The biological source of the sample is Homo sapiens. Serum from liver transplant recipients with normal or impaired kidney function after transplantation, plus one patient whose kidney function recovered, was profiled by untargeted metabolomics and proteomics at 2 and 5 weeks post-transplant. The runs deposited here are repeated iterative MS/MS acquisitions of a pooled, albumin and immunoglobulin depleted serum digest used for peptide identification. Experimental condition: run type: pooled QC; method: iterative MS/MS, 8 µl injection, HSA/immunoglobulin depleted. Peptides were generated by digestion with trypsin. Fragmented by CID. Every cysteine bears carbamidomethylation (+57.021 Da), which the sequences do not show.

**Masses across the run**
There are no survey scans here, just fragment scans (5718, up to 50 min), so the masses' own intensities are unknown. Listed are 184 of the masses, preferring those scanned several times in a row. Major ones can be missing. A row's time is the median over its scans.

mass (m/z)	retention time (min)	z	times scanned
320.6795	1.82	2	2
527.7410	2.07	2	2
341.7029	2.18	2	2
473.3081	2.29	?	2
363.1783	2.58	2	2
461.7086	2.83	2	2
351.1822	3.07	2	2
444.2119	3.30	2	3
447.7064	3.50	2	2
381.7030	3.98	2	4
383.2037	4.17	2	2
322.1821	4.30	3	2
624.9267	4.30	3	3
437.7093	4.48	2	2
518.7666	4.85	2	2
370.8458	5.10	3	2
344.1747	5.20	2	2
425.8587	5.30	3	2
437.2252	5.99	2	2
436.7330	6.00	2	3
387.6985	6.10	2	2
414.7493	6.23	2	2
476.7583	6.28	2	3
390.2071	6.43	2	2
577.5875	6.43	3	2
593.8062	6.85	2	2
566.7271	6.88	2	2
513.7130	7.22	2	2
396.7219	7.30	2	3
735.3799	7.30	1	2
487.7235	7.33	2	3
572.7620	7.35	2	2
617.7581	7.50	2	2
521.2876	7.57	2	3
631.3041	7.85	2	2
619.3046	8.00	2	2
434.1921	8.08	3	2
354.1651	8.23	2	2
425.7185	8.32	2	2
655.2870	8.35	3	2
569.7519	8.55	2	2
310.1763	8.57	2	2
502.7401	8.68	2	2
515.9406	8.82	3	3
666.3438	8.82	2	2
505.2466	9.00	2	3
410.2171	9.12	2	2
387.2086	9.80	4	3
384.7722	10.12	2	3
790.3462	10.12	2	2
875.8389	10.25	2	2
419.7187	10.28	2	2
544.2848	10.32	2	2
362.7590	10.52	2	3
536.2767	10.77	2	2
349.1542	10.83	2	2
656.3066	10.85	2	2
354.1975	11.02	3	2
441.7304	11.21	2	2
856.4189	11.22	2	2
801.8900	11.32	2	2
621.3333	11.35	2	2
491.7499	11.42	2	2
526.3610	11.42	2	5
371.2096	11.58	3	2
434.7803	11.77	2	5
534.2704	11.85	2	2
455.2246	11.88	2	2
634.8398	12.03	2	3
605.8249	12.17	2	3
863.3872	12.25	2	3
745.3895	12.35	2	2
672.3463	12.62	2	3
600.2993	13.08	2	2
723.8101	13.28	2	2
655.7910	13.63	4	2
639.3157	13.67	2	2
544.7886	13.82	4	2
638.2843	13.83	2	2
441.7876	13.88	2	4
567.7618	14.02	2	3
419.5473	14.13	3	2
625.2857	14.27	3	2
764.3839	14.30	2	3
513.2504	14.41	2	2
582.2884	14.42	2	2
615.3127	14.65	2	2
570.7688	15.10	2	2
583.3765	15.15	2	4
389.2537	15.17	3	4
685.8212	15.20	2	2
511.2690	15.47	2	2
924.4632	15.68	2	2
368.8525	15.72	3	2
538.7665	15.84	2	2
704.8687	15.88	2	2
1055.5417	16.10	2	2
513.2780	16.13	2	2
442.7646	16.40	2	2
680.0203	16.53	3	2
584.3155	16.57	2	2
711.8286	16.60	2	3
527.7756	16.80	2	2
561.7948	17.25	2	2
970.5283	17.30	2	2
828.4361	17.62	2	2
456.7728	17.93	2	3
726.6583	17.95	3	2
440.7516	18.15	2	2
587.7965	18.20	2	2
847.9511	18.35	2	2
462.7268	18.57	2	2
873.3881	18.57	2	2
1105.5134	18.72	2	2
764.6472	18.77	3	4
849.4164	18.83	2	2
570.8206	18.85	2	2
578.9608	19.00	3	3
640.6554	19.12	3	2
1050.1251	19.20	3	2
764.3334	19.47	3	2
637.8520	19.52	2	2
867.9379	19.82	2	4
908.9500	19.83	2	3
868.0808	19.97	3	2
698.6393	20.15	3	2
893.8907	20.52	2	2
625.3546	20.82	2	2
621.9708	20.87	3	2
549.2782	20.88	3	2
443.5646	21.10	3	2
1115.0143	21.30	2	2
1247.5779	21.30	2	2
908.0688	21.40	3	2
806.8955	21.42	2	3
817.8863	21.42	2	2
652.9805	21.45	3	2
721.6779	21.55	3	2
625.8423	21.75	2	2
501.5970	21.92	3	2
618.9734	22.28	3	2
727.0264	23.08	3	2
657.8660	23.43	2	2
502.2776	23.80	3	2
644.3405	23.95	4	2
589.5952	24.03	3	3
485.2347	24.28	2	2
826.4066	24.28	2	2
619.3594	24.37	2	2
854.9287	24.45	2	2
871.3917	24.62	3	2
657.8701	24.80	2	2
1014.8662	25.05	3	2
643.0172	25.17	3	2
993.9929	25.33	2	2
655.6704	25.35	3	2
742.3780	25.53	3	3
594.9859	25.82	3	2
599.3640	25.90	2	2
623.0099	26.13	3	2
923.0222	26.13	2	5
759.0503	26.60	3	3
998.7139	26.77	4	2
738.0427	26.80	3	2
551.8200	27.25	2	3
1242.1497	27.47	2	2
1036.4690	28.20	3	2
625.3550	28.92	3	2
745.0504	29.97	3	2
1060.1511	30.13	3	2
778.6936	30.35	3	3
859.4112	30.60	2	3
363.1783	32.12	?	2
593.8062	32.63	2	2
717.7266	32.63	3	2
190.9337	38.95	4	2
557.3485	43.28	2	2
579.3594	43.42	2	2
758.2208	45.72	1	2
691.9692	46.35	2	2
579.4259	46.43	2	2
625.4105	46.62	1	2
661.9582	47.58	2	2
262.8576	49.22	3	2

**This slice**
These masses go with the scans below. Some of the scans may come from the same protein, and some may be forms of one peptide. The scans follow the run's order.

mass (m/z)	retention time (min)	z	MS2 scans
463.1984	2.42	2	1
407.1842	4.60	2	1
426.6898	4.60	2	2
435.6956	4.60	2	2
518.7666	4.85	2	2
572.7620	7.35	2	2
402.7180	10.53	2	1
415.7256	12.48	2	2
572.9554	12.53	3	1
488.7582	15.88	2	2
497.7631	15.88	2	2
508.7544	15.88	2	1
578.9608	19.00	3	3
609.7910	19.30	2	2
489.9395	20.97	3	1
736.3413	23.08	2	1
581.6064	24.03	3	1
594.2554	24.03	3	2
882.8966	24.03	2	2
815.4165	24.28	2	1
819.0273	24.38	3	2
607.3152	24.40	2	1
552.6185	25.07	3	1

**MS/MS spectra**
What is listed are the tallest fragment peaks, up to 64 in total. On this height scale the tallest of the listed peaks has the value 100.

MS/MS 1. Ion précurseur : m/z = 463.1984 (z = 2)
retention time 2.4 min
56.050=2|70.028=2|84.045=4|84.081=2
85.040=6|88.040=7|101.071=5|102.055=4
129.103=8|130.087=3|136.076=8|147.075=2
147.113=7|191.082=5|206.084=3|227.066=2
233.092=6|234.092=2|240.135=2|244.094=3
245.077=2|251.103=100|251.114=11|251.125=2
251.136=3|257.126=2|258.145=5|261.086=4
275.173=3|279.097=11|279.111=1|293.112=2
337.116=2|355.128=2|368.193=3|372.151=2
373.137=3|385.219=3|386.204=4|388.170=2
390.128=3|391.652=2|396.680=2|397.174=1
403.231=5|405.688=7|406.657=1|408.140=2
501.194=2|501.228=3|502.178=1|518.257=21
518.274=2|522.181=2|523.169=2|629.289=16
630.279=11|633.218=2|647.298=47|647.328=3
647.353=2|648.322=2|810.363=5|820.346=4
Putative peptide: DYEDQQK (99%)
Protein: Fibrinogen alpha chain (FGA, P02671)
Assignments: 251.103 a(2), 647.298 y(5), 518.257 y(4), 629.289 y(5)-H2O, 630.279 y(5)-NH3, 279.097 b(2), 136.076 imm Y, 129.103 y(1)-H2O, 147.113 y(1), 405.688 y(6)++, 88.040 a(1), 258.145 y(2)-NH3, 101.071 imm Q, 810.363 y(6), 403.231 y(3), 102.055 imm E, 84.045 imm E-H2O, 386.204 y(3)-NH3, 261.086 b(2)-H2O, 501.228 y(4)-NH3, 373.137 int EDQ, 275.173 y(2), 244.094 int DQ, 130.087 y(1)-NH3, 385.219 y(3)-H2O, 390.128 b(3)-H2O, 257.126 int QQ, 408.140 b(3), 84.081 imm K-NH3, 501.194 int EDQQ, 396.680 y(6)-H2O++, 293.112 int YE, 372.151 int DQQ, 523.169 b(4), 633.218 b(5)-H2O, 227.066 int ED-H2O, 355.128 int EDQ-H2O, 245.077 int ED, 397.174 y(6)-NH3++

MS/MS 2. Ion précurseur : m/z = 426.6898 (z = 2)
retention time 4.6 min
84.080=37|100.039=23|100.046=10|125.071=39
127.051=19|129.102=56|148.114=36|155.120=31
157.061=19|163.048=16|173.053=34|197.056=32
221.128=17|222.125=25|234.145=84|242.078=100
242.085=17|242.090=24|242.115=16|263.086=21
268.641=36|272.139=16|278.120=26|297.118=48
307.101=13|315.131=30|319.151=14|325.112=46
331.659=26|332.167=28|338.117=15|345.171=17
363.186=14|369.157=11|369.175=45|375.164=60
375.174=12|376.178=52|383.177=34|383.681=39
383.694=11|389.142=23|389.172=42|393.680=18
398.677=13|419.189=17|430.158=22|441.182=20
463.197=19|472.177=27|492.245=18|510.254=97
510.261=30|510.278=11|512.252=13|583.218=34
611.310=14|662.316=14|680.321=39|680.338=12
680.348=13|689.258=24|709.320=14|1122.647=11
Putative peptide: GDS[-18.0106]TFESK (55%); or GDST[-18.0106]FESK (35%)
Protein: Fibrinogen alpha chain (FGA, P02671)
Assignments under the best match: 242.078 b(3), 510.254 y(4), 234.145 y(2), 129.102 y(1)-H2O, 325.112 b(4)-H2O, 389.172 y(7)-H2O++, 680.321 y(6), 84.080 imm K-NH3, 173.053 b(2), 472.177 b(5)-H2O, 331.659 y(6)-H2O++, 492.245 y(4)-H2O, 345.171 y(3)-H2O, 363.186 y(3), 611.310 y(5), 662.316 y(6)-H2O

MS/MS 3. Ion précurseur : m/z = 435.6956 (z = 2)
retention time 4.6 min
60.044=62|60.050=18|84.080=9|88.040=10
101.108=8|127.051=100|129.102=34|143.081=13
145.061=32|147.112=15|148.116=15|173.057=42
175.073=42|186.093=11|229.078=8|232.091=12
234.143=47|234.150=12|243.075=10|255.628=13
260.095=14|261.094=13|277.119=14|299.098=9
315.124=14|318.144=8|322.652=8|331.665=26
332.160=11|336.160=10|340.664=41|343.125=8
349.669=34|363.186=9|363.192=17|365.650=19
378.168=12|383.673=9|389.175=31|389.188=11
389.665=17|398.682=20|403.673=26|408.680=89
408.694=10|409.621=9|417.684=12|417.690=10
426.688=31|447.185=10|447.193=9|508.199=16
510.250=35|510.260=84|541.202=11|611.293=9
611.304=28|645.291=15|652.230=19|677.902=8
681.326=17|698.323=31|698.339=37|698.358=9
Putative peptide: GDSTFESK (99%)
Protein: Fibrinogen alpha chain (FGA, P02671)
Assignments: 510.260 y(4), 60.044 imm S, 234.143 y(2), 173.057 b(2), 340.664 y(6)-H2O++, 698.339 y(6), 129.102 y(1)-H2O, 349.669 y(6)++, 145.061 a(2), 426.688 parent-H2O++, 611.304 y(5), 508.199 b(5), 147.112 y(1), 255.628 y(4)++, 378.168 int TFE, 232.091 a(3), 88.040 imm D, 363.186 y(3), 84.080 imm K-NH3, 343.125 b(4)-H2O, 101.108 imm K

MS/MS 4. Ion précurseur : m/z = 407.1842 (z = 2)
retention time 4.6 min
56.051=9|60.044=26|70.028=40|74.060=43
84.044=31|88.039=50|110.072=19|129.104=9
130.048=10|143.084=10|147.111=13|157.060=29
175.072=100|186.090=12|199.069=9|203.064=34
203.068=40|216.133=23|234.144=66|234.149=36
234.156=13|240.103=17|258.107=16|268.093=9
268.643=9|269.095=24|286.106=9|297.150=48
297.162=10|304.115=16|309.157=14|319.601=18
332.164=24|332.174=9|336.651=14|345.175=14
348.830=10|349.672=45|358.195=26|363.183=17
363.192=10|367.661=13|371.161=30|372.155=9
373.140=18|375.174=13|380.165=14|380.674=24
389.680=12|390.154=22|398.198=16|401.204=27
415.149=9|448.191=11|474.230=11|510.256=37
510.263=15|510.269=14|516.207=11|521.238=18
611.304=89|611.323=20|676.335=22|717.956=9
Relative to scan 3, the neutral mass is about 57.02 Da lighter. Shared peaks include that scan's y(1), y(2), y(3), y(4), y(5) and y(6)++.
Putative peptide: DSTFESK (99%)
Protein: Fibrinogen alpha chain (FGA, P02671)
Assignments: 175.072 a(2), 611.304 y(5), 234.144 y(2), 88.039 a(1), 297.150 y(5)-H2O++, 349.672 y(6)++, 74.060 imm T, 203.068 b(2), 510.256 y(4), 84.044 imm E-H2O, 60.044 imm S, 216.133 y(2)-H2O, 304.115 b(3), 345.175 y(3)-H2O, 147.111 y(1), 363.192 y(3), 129.104 y(1)-H2O, 286.106 b(3)-H2O

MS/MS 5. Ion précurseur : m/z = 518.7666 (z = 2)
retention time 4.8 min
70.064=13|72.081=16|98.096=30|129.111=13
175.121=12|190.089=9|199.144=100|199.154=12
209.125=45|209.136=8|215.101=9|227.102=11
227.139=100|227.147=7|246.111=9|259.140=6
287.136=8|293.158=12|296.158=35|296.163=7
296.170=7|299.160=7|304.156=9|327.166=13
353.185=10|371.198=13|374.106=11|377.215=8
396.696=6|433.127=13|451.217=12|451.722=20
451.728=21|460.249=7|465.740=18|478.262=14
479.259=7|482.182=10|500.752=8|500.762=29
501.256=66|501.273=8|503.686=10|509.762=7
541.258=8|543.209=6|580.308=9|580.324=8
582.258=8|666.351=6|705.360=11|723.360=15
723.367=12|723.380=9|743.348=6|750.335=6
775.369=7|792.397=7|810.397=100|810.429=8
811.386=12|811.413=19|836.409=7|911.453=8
Putative peptide: [+26.0157]-VTSGSTTTTR (85%)
Protein: Fibrinogen alpha chain (FGA, P02671)
Assignments: 199.144 a(2), 227.139 b(2), 810.397 y(8), 209.125 b(2)-H2O, 98.096 a(1), 72.081 imm V, 723.360 y(7), 478.262 y(4), 371.198 b(4), 175.121 y(1), 705.360 y(7)-H2O, 353.185 b(4)-H2O, 246.111 int TSG, 541.258 b(6)-H2O, 377.215 y(3), 911.453 y(9), 792.397 y(8)-H2O, 296.163 b(3)-H2O, 460.249 y(4)-H2O, 509.762 parent-H2O++, 396.696 y(8)-H2O++, 259.140 y(2)-NH3, 666.351 y(6), 743.348 b(8)-H2O

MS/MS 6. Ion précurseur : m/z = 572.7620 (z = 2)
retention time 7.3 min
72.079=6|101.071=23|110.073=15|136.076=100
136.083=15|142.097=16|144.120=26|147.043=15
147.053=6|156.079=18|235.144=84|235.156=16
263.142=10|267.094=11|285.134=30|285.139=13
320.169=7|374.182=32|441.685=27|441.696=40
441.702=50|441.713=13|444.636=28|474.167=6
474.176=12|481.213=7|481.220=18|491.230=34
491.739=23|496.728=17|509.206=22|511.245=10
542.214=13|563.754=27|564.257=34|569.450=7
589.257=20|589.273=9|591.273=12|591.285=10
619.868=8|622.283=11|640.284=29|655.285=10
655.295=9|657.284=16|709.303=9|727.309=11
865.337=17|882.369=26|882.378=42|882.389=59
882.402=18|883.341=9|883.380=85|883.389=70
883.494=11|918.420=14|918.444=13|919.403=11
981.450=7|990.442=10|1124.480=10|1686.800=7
Putative peptide: YVGGQEHFAH (99%)
Protein: Alpha-1-acid glycoprotein 1 (ORM1, P02763)
Assignments: 136.076 imm Y, 235.144 a(2), 882.389 y(8), 441.696 y(8)++, 491.230 y(9)++, 564.257 parent-NH3++, 374.182 y(3), 640.284 y(5), 563.754 parent-H2O++, 101.071 imm Q, 156.079 y(1), 110.073 imm H, 918.420 b(8), 622.283 y(5)-H2O, 511.245 y(4), 263.142 b(2), 981.450 y(9), 72.079 imm V

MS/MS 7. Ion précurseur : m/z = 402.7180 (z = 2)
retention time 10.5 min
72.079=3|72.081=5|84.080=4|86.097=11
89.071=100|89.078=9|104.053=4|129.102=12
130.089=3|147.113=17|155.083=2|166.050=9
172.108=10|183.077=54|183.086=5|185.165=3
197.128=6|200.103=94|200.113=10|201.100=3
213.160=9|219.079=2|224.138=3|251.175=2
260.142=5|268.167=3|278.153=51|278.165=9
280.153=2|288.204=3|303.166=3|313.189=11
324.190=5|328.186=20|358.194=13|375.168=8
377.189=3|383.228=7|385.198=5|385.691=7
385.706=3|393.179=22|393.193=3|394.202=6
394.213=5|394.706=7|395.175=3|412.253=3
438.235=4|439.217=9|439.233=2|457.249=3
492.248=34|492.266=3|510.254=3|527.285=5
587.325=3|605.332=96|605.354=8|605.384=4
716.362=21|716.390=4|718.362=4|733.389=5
Putative peptide: AQLVDMK (99%)
Protein: Fibrinogen alpha chain (FGA, P02671)
Assignments: 605.332 y(5), 200.103 b(2), 183.077 b(2)-NH3, 278.153 y(2), 492.248 y(4), 393.179 y(3), 716.362 y(6)-NH3, 328.186 int LVD, 147.113 y(1), 358.194 y(6)-H2O++, 129.102 y(1)-H2O, 313.189 b(3), 86.097 imm L/I, 172.108 a(2), 213.160 int LV, 375.168 y(3)-H2O, 394.202 parent-NH3++, 72.081 imm V, 733.389 y(6), 527.285 b(5), 260.142 y(2)-H2O, 84.080 imm K-NH3, 104.053 imm M, 510.254 b(5)-NH3, 412.253 b(4), 303.166 y(5)++, 185.165 int LV-CO, 587.325 y(5)-H2O

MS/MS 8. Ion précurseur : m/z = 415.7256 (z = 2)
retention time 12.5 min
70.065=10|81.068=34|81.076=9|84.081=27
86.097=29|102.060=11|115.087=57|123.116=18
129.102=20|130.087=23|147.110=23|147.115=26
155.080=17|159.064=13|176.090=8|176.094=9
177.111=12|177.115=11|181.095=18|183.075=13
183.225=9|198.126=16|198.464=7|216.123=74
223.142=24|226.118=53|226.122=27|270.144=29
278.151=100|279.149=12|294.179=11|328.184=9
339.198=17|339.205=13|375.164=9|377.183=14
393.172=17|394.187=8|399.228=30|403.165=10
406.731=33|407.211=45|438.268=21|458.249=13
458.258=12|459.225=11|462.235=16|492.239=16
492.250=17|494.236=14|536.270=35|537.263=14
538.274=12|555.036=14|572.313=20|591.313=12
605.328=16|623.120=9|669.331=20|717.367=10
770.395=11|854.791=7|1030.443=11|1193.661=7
Relative to scan 7, this peptide measures about 26.02 Da heavier. Shared peaks include scan 7's y(1), y(2), y(4) and y(5). Shifted by that mass: scan 7's b(2) to 226.118, b(3) to 339.205, b(4) to 438.268.
Putative peptide: [+26.0157]-AQLVDMK (90%)
Protein: Fibrinogen alpha chain (FGA, P02671)
Assignments: 278.151 y(2), 226.118 b(2), 407.211 parent-NH3++, 536.270 b(5)-NH3, 86.097 imm L/I, 84.081 imm K-NH3, 147.115 y(1), 130.087 y(1)-NH3, 438.268 b(4), 129.102 y(1)-H2O, 492.250 y(4), 605.328 y(5), 198.126 a(2), 339.205 b(3), 459.225 int LVDM, 70.065 a(1), 328.184 int LVD, 375.164 y(3)-H2O

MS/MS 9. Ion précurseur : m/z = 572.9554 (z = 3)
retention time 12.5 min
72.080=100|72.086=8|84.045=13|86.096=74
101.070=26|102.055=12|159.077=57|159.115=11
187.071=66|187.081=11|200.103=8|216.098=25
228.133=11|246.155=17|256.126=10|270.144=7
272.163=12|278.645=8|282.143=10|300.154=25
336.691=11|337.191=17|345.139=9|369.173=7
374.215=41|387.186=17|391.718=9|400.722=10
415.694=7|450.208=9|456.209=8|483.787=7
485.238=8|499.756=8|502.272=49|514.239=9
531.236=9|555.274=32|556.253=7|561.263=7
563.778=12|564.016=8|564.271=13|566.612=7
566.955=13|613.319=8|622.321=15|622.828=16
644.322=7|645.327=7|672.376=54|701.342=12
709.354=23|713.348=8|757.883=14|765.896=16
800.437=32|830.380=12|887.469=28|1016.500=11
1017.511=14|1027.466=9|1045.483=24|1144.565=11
Putative peptide: DALSSVQESQVAQQAR (99%)
Protein: Apolipoprotein C-III (APOC3, P02656)
Assignments: 72.080 imm V, 86.096 imm L/I, 187.071 b(2), 159.077 a(2), 672.376 y(6), 502.272 y(4), 374.215 y(3), 800.437 y(7), 555.274 b(6)-H2O, 887.469 y(8), 101.070 imm Q, 300.154 b(3), 216.098 int SQ, 1045.483 b(10), 709.354 y(13)++, 387.186 b(4), 246.155 y(2), 622.828 y(11)++ isotope, 765.896 y(14)++, 622.321 y(11)++, 564.271 y(10)-NH3++, 84.045 imm E-H2O, 566.955 parent-H2O+++, 830.380 b(8), 563.778 y(10)-H2O++, 102.055 imm E, 272.163 a(3), 701.342 b(7), 336.691 y(6)++, 1016.500 y(9), 228.133 int VQ, 282.143 b(3)-H2O, 400.722 y(7)++, 345.139 int QES, 1027.466 b(10)-H2O, 613.319 y(11)-H2O++, 485.238 y(4)-NH3, 456.209 b(5)-H2O, 200.103 int AQ, 499.756 y(9)-H2O++, 278.645 y(5)-NH3++, 369.173 b(4)-H2O

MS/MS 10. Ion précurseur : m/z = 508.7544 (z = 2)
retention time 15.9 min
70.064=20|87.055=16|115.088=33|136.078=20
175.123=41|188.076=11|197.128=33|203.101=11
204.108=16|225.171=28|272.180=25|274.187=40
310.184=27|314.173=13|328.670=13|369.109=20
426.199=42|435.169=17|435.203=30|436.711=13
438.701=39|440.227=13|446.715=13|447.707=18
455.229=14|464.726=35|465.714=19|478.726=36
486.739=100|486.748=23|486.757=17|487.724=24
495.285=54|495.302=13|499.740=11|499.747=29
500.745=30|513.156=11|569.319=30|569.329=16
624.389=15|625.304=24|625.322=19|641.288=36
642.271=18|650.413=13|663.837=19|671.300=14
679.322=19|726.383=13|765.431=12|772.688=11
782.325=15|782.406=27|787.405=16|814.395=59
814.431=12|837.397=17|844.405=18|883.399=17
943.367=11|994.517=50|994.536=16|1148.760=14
Putative peptide: TEDTIFLR and a sodium ion in place of a proton (+21.982 Da), position not fixed by the fragments (40%)
Protein: Alpha-1-acid glycoprotein 1 (ORM1, P02763) (or a close relative), if the peptide is right
Assignments: 499.747 parent-H2O++, 203.101 a(2)

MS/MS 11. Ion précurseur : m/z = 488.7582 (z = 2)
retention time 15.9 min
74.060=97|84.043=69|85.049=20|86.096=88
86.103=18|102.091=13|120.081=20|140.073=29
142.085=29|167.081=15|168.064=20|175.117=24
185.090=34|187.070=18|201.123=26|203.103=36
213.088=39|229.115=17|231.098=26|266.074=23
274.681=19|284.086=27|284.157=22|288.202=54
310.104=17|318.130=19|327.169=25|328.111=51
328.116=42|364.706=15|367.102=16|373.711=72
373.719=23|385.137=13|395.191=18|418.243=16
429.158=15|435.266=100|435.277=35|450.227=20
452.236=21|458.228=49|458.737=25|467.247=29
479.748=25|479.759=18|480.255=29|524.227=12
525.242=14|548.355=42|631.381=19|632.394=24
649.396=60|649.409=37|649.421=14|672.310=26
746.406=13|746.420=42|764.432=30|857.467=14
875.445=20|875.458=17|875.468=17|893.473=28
Putative peptide: T[-18.0106]EDTIFLR (50%); or TED[-18.0106]TIFLR (30%); or TE[-18.0106]DTIFLR (5%)
Protein: Alpha-1-acid glycoprotein 1 (ORM1, P02763) (or a close relative)
Assignments under the best match: 74.060 imm T, 86.096 imm L/I, 373.711 y(6)-H2O++, 84.043 imm E-H2O, 288.202 y(2), 548.355 y(4), 328.116 b(3), 746.420 y(6)-H2O, 213.088 b(2), 649.409 y(5), 435.277 y(3), 185.090 a(2), 764.432 y(6), 480.255 parent-NH3++, 893.473 y(7), 479.748 parent-H2O++, 175.117 y(1), 120.081 imm F, 631.381 y(5)-H2O, 274.681 y(4)++, 310.104 b(3)-H2O, 875.458 y(7)-H2O, 418.243 y(3)-NH3, 429.158 b(4), 524.227 b(5)-H2O

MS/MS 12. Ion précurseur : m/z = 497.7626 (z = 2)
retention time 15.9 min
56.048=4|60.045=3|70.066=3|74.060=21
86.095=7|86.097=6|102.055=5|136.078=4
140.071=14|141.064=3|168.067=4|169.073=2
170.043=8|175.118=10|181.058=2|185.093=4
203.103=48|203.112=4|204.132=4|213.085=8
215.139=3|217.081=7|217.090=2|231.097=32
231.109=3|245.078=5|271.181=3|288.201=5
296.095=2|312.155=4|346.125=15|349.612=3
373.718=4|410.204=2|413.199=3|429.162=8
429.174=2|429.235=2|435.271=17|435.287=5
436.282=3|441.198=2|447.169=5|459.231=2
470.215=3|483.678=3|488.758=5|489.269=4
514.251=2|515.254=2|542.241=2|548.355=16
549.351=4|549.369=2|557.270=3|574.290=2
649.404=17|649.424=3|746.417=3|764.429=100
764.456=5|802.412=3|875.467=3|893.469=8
Putative peptide: TEDTIFLR (99%)
Protein: Alpha-1-acid glycoprotein 1 (ORM1, P02763) (or a close relative)
Assignments: 764.429 y(6), 203.103 a(2), 231.097 b(2), 74.060 a(1), 649.404 y(5), 435.271 y(3), 548.355 y(4), 346.125 b(3), 175.118 y(1), 213.085 b(2)-H2O, 429.162 b(4)-H2O, 893.469 y(7), 217.081 int DT, 86.097 imm L/I, 288.201 y(2), 245.078 int ED, 488.758 parent-H2O++, 102.055 imm E, 447.169 b(4), 373.718 y(6)-H2O++, 875.467 y(7)-H2O, 215.139 int TI, 746.417 y(6)-H2O, 542.241 b(5)-H2O

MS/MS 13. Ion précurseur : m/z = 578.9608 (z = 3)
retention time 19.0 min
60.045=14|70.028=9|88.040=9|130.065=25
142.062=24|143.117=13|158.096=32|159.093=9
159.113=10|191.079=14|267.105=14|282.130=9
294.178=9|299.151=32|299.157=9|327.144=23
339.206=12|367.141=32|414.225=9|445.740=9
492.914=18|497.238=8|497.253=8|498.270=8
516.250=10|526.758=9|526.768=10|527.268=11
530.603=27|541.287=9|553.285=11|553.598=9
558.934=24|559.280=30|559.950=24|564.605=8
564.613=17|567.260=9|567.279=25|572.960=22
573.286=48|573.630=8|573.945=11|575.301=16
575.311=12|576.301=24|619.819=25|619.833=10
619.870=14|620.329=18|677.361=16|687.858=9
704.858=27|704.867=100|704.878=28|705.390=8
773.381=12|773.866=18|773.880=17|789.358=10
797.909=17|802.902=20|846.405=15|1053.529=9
Putative peptide: [+26.0157]-NWGLSVYADKPETTK (70%)
Protein: Alpha-1-acid glycoprotein 1 (ORM1, P02763), if the peptide is right
Assignments: 704.867 y(13)++, 573.286 parent-NH3+++, 299.151 a(2), 367.141 b(3)-NH3, 619.819 y(11)++, 576.301 y(10)++, 327.144 b(2), 572.960 parent-H2O+++, 797.909 y(14)++, 575.301 y(5), 846.405 b(7), 60.045 imm S, 527.268 y(9)++ isotope, 526.768 y(9)++, 88.040 imm D, 159.093 imm W, 567.260 b(5)-NH3, 497.253 b(4)

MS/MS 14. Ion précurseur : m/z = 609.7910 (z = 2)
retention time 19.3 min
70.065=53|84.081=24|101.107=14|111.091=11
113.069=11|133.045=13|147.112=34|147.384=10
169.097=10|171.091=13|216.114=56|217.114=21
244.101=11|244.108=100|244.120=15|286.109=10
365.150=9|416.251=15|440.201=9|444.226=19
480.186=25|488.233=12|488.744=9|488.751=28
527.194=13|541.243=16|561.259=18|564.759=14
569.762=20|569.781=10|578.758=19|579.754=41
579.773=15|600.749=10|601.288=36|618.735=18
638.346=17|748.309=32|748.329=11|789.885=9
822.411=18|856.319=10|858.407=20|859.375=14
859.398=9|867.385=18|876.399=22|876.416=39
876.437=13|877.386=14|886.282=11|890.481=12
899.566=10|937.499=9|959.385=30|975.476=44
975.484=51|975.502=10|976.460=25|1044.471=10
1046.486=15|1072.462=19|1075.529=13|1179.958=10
Putative peptide: GWVTDGFSSLK + a sodium ion in place of a proton (+21.982 Da) (site open) (90%)
Protein: Apolipoprotein C-III (APOC3, P02656)
Assignments: 244.108 b(2), 216.114 a(2), 975.476 y(9), 601.288 parent-NH3++, 147.112 y(1), 959.385 b(9), 84.081 imm K-NH3, 876.399 y(8), 858.407 y(8)-H2O, 444.226 b(4), 1072.462 b(10), 638.346 y(6), 416.251 y(4)-H2O, 101.107 imm K, 859.375 y(8)-NH3, 488.233 y(9)++, 1044.471 a(10)

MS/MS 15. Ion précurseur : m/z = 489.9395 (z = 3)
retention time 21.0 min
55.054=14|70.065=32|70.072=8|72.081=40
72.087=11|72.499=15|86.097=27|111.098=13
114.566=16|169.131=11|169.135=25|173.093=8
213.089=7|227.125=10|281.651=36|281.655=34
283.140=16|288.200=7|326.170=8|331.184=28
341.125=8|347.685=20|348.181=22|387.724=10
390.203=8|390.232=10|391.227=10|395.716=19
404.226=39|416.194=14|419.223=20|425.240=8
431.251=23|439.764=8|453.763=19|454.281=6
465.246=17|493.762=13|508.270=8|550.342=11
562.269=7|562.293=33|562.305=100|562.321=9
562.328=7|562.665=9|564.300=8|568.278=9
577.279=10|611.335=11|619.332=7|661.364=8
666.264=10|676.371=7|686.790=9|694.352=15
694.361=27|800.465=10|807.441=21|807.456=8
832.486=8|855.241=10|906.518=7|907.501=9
Putative peptide: not identified

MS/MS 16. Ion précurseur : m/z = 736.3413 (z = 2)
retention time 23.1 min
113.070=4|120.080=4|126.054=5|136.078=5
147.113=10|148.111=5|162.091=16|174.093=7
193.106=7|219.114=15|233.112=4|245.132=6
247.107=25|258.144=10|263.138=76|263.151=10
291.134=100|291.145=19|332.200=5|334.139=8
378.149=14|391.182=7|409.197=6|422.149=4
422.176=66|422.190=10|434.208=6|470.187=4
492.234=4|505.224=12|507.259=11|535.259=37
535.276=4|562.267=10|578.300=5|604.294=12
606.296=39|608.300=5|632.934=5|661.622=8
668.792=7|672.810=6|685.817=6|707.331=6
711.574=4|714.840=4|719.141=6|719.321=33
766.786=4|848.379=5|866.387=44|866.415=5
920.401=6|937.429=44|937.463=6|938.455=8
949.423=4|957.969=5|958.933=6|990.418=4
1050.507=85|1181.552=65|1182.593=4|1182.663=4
Putative peptide: [+26.0157]-TYMLAFDVNDEK (90%)
Protein: Alpha-1-acid glycoprotein 1 (ORM1, P02763)
Assignments: 291.134 b(2), 1050.507 y(9), 263.138 a(2), 422.176 b(3), 1181.552 y(10), 937.429 y(8), 866.387 y(7), 606.296 b(5), 535.259 b(4), 719.321 y(6), 219.114 int AF, 604.294 y(5), 505.224 y(4), 258.144 y(2)-H2O, 147.113 y(1), 334.139 int AFD, 391.182 y(3), 245.132 int ML, 672.810 y(11)++, 920.401 y(8)-NH3, 136.078 imm Y, 578.300 a(5), 848.379 y(7)-H2O, 332.200 int LAF, 120.080 imm F

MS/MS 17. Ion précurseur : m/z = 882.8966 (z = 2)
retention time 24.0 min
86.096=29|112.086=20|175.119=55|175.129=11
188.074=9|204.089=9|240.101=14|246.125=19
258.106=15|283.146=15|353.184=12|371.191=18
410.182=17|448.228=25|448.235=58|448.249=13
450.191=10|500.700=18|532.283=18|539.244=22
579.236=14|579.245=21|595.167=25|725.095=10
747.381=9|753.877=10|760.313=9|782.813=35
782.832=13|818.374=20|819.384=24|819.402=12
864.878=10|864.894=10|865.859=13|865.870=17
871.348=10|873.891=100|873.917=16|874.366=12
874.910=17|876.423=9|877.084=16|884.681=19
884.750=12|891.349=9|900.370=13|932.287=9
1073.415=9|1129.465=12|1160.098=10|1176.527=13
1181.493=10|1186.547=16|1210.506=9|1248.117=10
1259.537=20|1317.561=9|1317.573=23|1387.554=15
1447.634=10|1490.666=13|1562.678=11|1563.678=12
Putative peptide: EQLGEFYEALDCLR with a sodium ion in place of a proton (+21.982 Da) (unlocalised) (90%)
Protein: Alpha-1-acid glycoprotein 1 (ORM1, P02763)
Assignments: 873.891 parent-H2O++, 448.235 y(3), 175.119 y(1), 86.096 imm L/I, 112.086 imm R-NH3, 818.374 y(13)++, 371.191 b(3), 1186.547 y(9), 258.106 b(2), 579.236 b(5), 240.101 b(2)-H2O, 1490.666 y(12)-NH3, 353.184 b(3)-H2O, 871.348 b(7)-H2O, 876.423 y(7), 1317.561 b(11), 747.381 y(6)

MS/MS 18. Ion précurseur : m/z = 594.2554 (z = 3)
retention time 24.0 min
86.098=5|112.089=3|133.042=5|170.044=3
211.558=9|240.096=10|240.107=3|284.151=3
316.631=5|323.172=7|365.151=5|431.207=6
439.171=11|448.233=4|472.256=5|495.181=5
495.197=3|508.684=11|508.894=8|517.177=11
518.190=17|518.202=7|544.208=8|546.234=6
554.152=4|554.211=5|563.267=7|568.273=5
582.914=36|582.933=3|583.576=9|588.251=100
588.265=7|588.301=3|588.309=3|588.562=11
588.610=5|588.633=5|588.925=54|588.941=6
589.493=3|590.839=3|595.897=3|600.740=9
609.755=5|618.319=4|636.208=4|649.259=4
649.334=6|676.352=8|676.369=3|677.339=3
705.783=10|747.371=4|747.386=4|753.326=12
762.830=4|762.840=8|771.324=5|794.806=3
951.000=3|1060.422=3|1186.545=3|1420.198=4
Putative peptide: EQLGEFYEALDCLR with a calcium ion in place of two protons (+37.947 Da) (unlocalised) (40%)
Protein: Alpha-1-acid glycoprotein 1 (ORM1, P02763), if the peptide is right
Assignments: 588.251 parent-H2O+++, 753.326 y(12)-H2O++, 705.783 y(11)++, 240.096 b(2)-H2O, 676.352 y(5), 563.267 y(4), 546.234 y(4)-NH3, 431.207 y(3)-NH3, 86.098 imm L/I, 133.042 imm C(cam), 448.233 y(3), 747.386 y(6), 1186.545 y(9), 112.089 imm R-NH3

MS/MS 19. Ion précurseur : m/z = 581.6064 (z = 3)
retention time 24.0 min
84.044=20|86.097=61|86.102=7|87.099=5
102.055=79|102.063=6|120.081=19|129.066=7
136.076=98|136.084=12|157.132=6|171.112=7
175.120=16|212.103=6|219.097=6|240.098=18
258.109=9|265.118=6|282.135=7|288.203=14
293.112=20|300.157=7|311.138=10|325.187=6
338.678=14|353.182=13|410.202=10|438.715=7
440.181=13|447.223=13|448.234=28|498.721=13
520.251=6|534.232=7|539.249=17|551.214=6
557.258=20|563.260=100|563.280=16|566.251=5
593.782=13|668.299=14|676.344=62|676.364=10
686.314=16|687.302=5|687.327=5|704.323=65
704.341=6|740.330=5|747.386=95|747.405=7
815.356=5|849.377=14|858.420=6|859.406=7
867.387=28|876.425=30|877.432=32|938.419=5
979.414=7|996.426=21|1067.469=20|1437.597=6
Compared with scan 17, this peptide measures about 21.98 Da lighter. The peaks in common include scan 17's b(2), y(1), y(3), y(6) and y(7). Moved by the same mass: that scan's b(5) to 557.258.
Putative peptide: EQLGEFYEALDCLR (99%)
Protein: Alpha-1-acid glycoprotein 1 (ORM1, P02763)
Assignments: 563.260 y(4), 136.076 imm Y, 747.386 y(6), 102.055 a(1), 704.323 b(6), 676.344 y(5), 86.097 imm L/I, 877.432 y(7) isotope, 876.425 y(7), 448.234 y(3), 867.387 b(7), 996.426 b(8), 293.112 int YE, 1067.469 b(9), 84.044 imm E-H2O, 557.258 b(5), 120.081 imm F, 240.098 b(2)-H2O, 539.249 b(5)-H2O, 686.314 b(6)-H2O, 175.120 y(1), 849.377 b(7)-H2O, 288.203 y(2), 338.678 y(5)++, 593.782 y(9)++, 440.181 int EFY, 353.182 b(3)-H2O, 447.223 int LGEF, 311.138 int FY, 410.202 b(4)-H2O, 258.109 b(2), 438.715 y(7)++, 859.406 y(7)-NH3, 171.112 int LG, 300.157 int LGE, 979.414 b(8)-NH3, 282.135 y(4)++, 1437.597 b(12)-H2O, 520.251 y(8)++, 265.118 int YE-CO, 858.420 y(7)-H2O, 687.302 b(6)-NH3, 87.099 imm L/I isotope

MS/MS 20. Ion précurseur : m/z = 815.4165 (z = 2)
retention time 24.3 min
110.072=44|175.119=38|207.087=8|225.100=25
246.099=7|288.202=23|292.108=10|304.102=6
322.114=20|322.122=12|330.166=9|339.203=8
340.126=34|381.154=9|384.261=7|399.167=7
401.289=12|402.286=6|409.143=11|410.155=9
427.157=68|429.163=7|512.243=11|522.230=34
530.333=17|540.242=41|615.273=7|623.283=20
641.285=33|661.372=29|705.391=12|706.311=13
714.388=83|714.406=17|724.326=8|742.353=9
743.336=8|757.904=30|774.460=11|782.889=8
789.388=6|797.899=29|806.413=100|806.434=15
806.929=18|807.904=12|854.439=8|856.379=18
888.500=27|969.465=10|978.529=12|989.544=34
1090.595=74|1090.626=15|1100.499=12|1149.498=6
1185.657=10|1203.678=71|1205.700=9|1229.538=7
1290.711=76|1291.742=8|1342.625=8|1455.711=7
Putative peptide: DSHSLTTNIMEILR (99%)
Protein: Fibrinogen alpha chain (FGA, P02671)
Assignments: 806.413 parent-H2O++, 714.388 y(12)++, 1290.711 y(11), 1090.595 y(9), 1203.678 y(10), 427.157 b(4), 110.072 imm H, 540.242 b(5), 175.119 y(1), 340.126 b(3), 522.230 b(5)-H2O, 989.544 y(8), 641.285 b(6), 757.904 y(13)++, 661.372 y(5), 888.500 y(7), 225.100 int SH, 288.202 y(2), 623.283 b(6)-H2O, 322.114 b(3)-H2O, 856.379 b(8), 530.333 y(4), 401.289 y(3), 1100.499 b(10), 705.391 y(12)-H2O++, 409.143 b(4)-H2O, 774.460 y(6), 512.243 a(5), 1185.657 y(10)-H2O, 969.465 b(9), 207.087 int SH-H2O, 724.326 b(7)-H2O, 1342.625 b(12), 384.261 y(3)-NH3, 1229.538 b(11), 1455.711 b(13), 615.273 b(11)++

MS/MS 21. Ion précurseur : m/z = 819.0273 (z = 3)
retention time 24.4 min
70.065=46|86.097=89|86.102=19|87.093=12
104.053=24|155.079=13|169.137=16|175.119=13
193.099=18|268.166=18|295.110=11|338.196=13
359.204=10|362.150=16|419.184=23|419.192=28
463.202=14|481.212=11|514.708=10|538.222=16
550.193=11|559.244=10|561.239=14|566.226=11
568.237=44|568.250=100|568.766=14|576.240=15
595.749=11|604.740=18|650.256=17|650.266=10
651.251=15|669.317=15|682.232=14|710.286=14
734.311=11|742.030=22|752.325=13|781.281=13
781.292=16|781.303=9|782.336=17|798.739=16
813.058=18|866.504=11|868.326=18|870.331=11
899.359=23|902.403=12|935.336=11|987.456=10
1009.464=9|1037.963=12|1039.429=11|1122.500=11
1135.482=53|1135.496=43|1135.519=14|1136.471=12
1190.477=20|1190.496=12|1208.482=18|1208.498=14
Putative peptide: MYSVNGYTFGSLPGLSMCAEDR (90%)
Protein: Ceruloplasmin (CP, P00450)
Assignments: 568.250 y(10)++, 86.097 imm L/I, 1135.482 y(10), 70.065 imm P, 419.192 y(3), 104.053 imm M, 899.359 b(8)-NH3, 1190.477 b(11)-NH3, 868.326 y(7), 268.166 int LPG, 650.256 y(5), 781.292 y(6), 463.202 b(4)-H2O, 175.119 y(1), 902.403 y(16)++, 481.212 b(4), 295.110 b(2), 559.244 y(10)-H2O++

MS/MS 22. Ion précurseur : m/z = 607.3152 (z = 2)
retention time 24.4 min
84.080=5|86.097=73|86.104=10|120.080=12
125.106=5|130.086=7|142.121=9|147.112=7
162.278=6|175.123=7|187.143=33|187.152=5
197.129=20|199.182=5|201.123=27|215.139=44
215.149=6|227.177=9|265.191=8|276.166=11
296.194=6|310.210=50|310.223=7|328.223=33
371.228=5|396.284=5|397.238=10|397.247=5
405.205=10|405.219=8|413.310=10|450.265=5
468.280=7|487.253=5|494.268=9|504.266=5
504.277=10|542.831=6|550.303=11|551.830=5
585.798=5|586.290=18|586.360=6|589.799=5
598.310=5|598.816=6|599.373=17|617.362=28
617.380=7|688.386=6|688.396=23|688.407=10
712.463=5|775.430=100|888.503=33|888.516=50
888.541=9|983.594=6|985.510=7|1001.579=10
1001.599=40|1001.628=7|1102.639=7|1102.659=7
Putative peptide: not identified

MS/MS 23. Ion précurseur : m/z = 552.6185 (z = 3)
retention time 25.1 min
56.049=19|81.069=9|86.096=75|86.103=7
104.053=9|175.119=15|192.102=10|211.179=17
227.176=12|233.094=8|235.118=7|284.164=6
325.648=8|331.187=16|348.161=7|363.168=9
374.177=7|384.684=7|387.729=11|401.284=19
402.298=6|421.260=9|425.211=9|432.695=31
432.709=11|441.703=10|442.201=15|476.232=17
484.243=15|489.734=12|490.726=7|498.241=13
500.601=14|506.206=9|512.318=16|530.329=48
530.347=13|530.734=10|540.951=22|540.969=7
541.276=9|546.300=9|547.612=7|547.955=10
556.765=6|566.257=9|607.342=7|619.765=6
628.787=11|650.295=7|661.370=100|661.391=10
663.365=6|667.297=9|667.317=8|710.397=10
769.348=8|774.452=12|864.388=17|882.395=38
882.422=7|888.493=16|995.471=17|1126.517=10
Putative peptide: [+26.0157]-DSHSLTTNIMEILR (40%)
Protein: Fibrinogen alpha chain (FGA, P02671), if the peptide is right
Assignments: 661.370 y(5), 86.096 imm L/I, 530.329 y(4), 882.395 b(8), 432.695 b(8)-H2O++, 401.284 y(3), 864.388 b(8)-H2O, 995.471 b(9), 888.493 y(7), 331.187 y(5)++, 512.318 y(4)-H2O, 175.119 y(1), 498.241 b(9)++, 774.452 y(6), 489.734 b(9)-NH3++, 227.176 int IL, 387.729 y(6)++, 441.703 b(8)++, 1126.517 b(10), 566.257 b(5), 667.297 b(6), 104.053 imm M, 425.211 int SHSL, 384.684 b(7)++, 619.765 b(11)-NH3++

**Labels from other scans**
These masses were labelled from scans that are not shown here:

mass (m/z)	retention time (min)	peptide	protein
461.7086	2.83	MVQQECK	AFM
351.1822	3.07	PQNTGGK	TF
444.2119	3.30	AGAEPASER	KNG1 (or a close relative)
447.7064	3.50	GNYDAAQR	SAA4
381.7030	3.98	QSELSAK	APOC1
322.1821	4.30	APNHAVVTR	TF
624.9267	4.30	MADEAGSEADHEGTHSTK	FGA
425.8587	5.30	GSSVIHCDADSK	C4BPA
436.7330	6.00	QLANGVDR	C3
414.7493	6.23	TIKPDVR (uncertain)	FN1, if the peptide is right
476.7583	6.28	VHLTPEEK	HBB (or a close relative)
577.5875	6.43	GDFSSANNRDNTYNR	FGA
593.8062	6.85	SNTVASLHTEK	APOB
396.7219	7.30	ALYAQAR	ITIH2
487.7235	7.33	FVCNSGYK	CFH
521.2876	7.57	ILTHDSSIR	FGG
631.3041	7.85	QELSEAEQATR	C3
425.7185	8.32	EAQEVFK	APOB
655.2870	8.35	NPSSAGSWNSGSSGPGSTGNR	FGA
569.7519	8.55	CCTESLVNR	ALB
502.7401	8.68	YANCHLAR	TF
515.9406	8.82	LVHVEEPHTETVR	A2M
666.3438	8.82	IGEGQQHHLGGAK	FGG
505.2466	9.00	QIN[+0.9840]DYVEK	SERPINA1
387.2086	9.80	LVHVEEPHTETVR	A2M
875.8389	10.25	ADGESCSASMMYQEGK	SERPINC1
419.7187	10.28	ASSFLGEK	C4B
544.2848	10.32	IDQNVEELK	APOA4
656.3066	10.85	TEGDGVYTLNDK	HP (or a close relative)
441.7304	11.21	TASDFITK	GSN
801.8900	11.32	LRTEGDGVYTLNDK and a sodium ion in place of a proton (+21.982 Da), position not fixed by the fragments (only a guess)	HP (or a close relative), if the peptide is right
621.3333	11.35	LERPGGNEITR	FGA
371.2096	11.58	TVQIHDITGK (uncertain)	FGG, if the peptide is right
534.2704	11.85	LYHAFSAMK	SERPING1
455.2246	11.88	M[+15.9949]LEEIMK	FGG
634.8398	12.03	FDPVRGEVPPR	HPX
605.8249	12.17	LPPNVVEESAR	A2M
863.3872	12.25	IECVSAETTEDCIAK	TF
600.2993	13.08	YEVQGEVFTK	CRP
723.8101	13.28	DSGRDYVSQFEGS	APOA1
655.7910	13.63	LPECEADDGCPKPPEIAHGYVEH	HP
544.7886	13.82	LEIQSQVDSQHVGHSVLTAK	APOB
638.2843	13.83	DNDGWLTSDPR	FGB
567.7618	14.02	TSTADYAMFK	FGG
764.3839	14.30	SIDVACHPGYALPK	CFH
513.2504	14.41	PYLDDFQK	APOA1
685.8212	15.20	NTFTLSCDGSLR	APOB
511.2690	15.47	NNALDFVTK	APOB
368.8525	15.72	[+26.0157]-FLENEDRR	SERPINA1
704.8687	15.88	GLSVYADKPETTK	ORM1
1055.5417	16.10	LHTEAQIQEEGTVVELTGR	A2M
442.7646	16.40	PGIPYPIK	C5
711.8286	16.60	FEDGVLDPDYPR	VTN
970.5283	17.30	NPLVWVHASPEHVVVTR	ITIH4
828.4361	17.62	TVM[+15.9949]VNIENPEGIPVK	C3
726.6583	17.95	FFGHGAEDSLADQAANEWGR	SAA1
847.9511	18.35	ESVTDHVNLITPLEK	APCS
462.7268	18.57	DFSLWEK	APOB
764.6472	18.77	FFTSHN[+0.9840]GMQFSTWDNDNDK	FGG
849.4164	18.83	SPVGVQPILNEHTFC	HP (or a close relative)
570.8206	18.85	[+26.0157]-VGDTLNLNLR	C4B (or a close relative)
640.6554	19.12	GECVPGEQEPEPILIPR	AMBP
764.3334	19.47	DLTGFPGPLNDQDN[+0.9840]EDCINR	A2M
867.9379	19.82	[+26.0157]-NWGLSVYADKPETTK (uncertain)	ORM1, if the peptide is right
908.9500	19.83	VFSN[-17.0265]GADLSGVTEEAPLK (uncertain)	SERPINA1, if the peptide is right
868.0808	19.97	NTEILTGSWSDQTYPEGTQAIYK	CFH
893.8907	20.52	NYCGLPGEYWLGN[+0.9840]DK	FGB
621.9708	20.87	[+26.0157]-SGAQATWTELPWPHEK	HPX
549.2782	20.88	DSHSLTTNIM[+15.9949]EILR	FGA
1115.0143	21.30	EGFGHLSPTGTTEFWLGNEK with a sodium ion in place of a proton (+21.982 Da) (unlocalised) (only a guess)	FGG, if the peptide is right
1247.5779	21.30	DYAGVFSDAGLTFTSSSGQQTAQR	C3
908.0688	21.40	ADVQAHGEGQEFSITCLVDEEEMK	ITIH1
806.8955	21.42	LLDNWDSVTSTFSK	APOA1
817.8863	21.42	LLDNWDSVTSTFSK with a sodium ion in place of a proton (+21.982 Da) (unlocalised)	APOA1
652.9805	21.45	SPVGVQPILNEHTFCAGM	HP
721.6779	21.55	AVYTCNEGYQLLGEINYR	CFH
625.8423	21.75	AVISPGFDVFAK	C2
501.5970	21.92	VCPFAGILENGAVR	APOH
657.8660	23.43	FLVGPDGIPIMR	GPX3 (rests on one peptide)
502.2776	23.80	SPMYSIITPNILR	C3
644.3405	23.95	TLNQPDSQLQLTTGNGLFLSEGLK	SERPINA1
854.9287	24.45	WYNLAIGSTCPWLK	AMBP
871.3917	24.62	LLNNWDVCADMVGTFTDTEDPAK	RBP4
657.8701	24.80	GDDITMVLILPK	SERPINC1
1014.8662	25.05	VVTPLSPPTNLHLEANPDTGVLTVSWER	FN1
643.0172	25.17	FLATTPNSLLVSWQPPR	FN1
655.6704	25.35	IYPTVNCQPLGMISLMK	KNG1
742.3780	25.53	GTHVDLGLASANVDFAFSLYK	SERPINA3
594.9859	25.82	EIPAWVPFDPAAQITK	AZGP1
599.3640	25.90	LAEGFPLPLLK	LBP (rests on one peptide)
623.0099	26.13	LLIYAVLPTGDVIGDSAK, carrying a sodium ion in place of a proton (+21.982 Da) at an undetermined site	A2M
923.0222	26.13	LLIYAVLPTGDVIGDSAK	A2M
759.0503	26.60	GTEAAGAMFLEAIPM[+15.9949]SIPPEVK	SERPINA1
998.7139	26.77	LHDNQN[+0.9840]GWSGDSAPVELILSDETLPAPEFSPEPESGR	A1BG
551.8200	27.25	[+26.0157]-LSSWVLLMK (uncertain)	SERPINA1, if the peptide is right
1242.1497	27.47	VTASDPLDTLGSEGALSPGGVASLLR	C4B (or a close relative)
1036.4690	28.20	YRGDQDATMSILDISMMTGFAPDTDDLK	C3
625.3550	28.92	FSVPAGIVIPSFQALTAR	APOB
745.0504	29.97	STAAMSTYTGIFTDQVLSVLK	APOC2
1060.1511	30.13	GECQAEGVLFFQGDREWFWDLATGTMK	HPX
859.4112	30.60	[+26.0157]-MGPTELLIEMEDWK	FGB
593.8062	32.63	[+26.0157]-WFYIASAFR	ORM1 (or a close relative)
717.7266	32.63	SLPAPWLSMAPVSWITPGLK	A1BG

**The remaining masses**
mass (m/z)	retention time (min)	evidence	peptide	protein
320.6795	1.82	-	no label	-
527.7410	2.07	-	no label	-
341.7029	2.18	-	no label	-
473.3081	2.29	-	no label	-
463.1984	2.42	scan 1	DYEDQQK	FGA
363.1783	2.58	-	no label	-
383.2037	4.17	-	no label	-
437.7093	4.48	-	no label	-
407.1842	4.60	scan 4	DSTFESK	FGA
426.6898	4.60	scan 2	GDS[-18.0106]TFESK (site uncertain)	FGA
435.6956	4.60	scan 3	GDSTFESK	FGA
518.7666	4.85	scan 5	[+26.0157]-VTSGSTTTTR	FGA
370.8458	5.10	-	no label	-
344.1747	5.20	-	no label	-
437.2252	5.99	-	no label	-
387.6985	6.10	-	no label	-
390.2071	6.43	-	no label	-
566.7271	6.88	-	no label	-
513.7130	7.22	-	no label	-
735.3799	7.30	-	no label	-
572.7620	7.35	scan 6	YVGGQEHFAH	ORM1
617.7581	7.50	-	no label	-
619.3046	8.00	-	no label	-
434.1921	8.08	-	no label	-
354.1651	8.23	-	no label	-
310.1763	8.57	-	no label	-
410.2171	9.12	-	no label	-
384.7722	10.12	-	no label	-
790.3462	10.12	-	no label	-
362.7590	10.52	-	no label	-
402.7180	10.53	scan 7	AQLVDMK	FGA
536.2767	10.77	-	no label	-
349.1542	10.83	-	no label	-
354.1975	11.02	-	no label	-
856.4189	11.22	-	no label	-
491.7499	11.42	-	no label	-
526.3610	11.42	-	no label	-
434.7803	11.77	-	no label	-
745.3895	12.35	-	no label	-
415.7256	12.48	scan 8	[+26.0157]-AQLVDMK	FGA
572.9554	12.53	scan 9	DALSSVQESQVAQQAR	APOC3
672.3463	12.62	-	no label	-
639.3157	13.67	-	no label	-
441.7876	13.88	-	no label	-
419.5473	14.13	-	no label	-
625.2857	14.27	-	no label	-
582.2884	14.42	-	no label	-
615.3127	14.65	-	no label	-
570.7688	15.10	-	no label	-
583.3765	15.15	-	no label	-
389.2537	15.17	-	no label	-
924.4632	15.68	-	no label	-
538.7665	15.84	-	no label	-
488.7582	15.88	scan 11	T[-18.0106]EDTIFLR (site uncertain)	ORM1 (or a close relative)
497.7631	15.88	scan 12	TEDTIFLR	ORM1 (or a close relative)
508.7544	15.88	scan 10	TEDTIFLR with a sodium ion in place of a proton (+21.982 Da) (unlocalised) (only a guess)	ORM1 (or a close relative), if the peptide is right
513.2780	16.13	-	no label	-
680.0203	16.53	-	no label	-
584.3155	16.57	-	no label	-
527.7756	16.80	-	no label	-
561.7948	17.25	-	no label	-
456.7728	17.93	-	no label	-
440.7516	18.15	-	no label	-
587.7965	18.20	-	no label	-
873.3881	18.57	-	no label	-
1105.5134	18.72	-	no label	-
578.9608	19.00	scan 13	[+26.0157]-NWGLSVYADKPETTK (uncertain)	ORM1, if the peptide is right
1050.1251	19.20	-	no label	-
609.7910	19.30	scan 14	GWVTDGFSSLK plus a sodium ion in place of a proton (+21.982 Da), site not determined	APOC3
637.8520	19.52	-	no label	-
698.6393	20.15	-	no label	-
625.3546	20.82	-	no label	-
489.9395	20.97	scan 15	no label	-
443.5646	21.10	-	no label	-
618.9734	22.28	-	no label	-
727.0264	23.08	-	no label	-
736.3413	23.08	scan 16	[+26.0157]-TYMLAFDVNDEK	ORM1
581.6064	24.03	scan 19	EQLGEFYEALDCLR	ORM1
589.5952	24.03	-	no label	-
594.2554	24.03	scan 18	EQLGEFYEALDCLR plus a calcium ion in place of two protons (+37.947 Da), site not determined (only a guess)	ORM1, if the peptide is right
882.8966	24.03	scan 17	EQLGEFYEALDCLR, carrying a sodium ion in place of a proton (+21.982 Da) at an undetermined site	ORM1
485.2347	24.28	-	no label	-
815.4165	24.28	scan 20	DSHSLTTNIMEILR	FGA
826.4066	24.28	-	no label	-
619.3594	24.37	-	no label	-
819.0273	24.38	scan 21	MYSVNGYTFGSLPGLSMCAEDR	CP
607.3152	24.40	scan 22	no label	-
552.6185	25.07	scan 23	[+26.0157]-DSHSLTTNIMEILR (only a guess)	FGA, if the peptide is right
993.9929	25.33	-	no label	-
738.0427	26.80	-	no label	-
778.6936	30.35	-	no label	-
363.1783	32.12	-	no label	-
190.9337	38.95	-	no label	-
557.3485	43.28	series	probably a PEG-type polymer or detergent, one of a series with steps of C2H4O	-
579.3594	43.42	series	probably a PEG-type polymer or detergent, one of a series with steps of C2H4O	-
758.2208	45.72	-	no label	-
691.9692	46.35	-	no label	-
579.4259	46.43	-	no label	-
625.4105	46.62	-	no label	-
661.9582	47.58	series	probably a PEG-type polymer or detergent, one of a series with steps of C2H4O	-
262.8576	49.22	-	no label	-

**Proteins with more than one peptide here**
- Scans 1, 2, 3, 4, 5, 7, 8 and 20: 6 peptides of Fibrinogen alpha chain (FGA, P02671). These scans cover residues 101-114, 161-167, 196-202, 449-458 and 592-599 of its 866 residues. Scan 23 may belong here too.
- Scans 6, 11, 12, 16, 17 and 19: 4 peptides of Alpha-1-acid glycoprotein 1 (ORM1, P02763). These scans cover residues 74-81, 109-118, 127-138 and 154-167 of its 201 residues. 1 of the peptides could also come from a close relative. Scans 10, 13 and 18 may belong here too.
- Scans 9 and 14: 2 peptides of Apolipoprotein C-III (APOC3, P02656). These scans cover residues 45-71 of its 99 residues.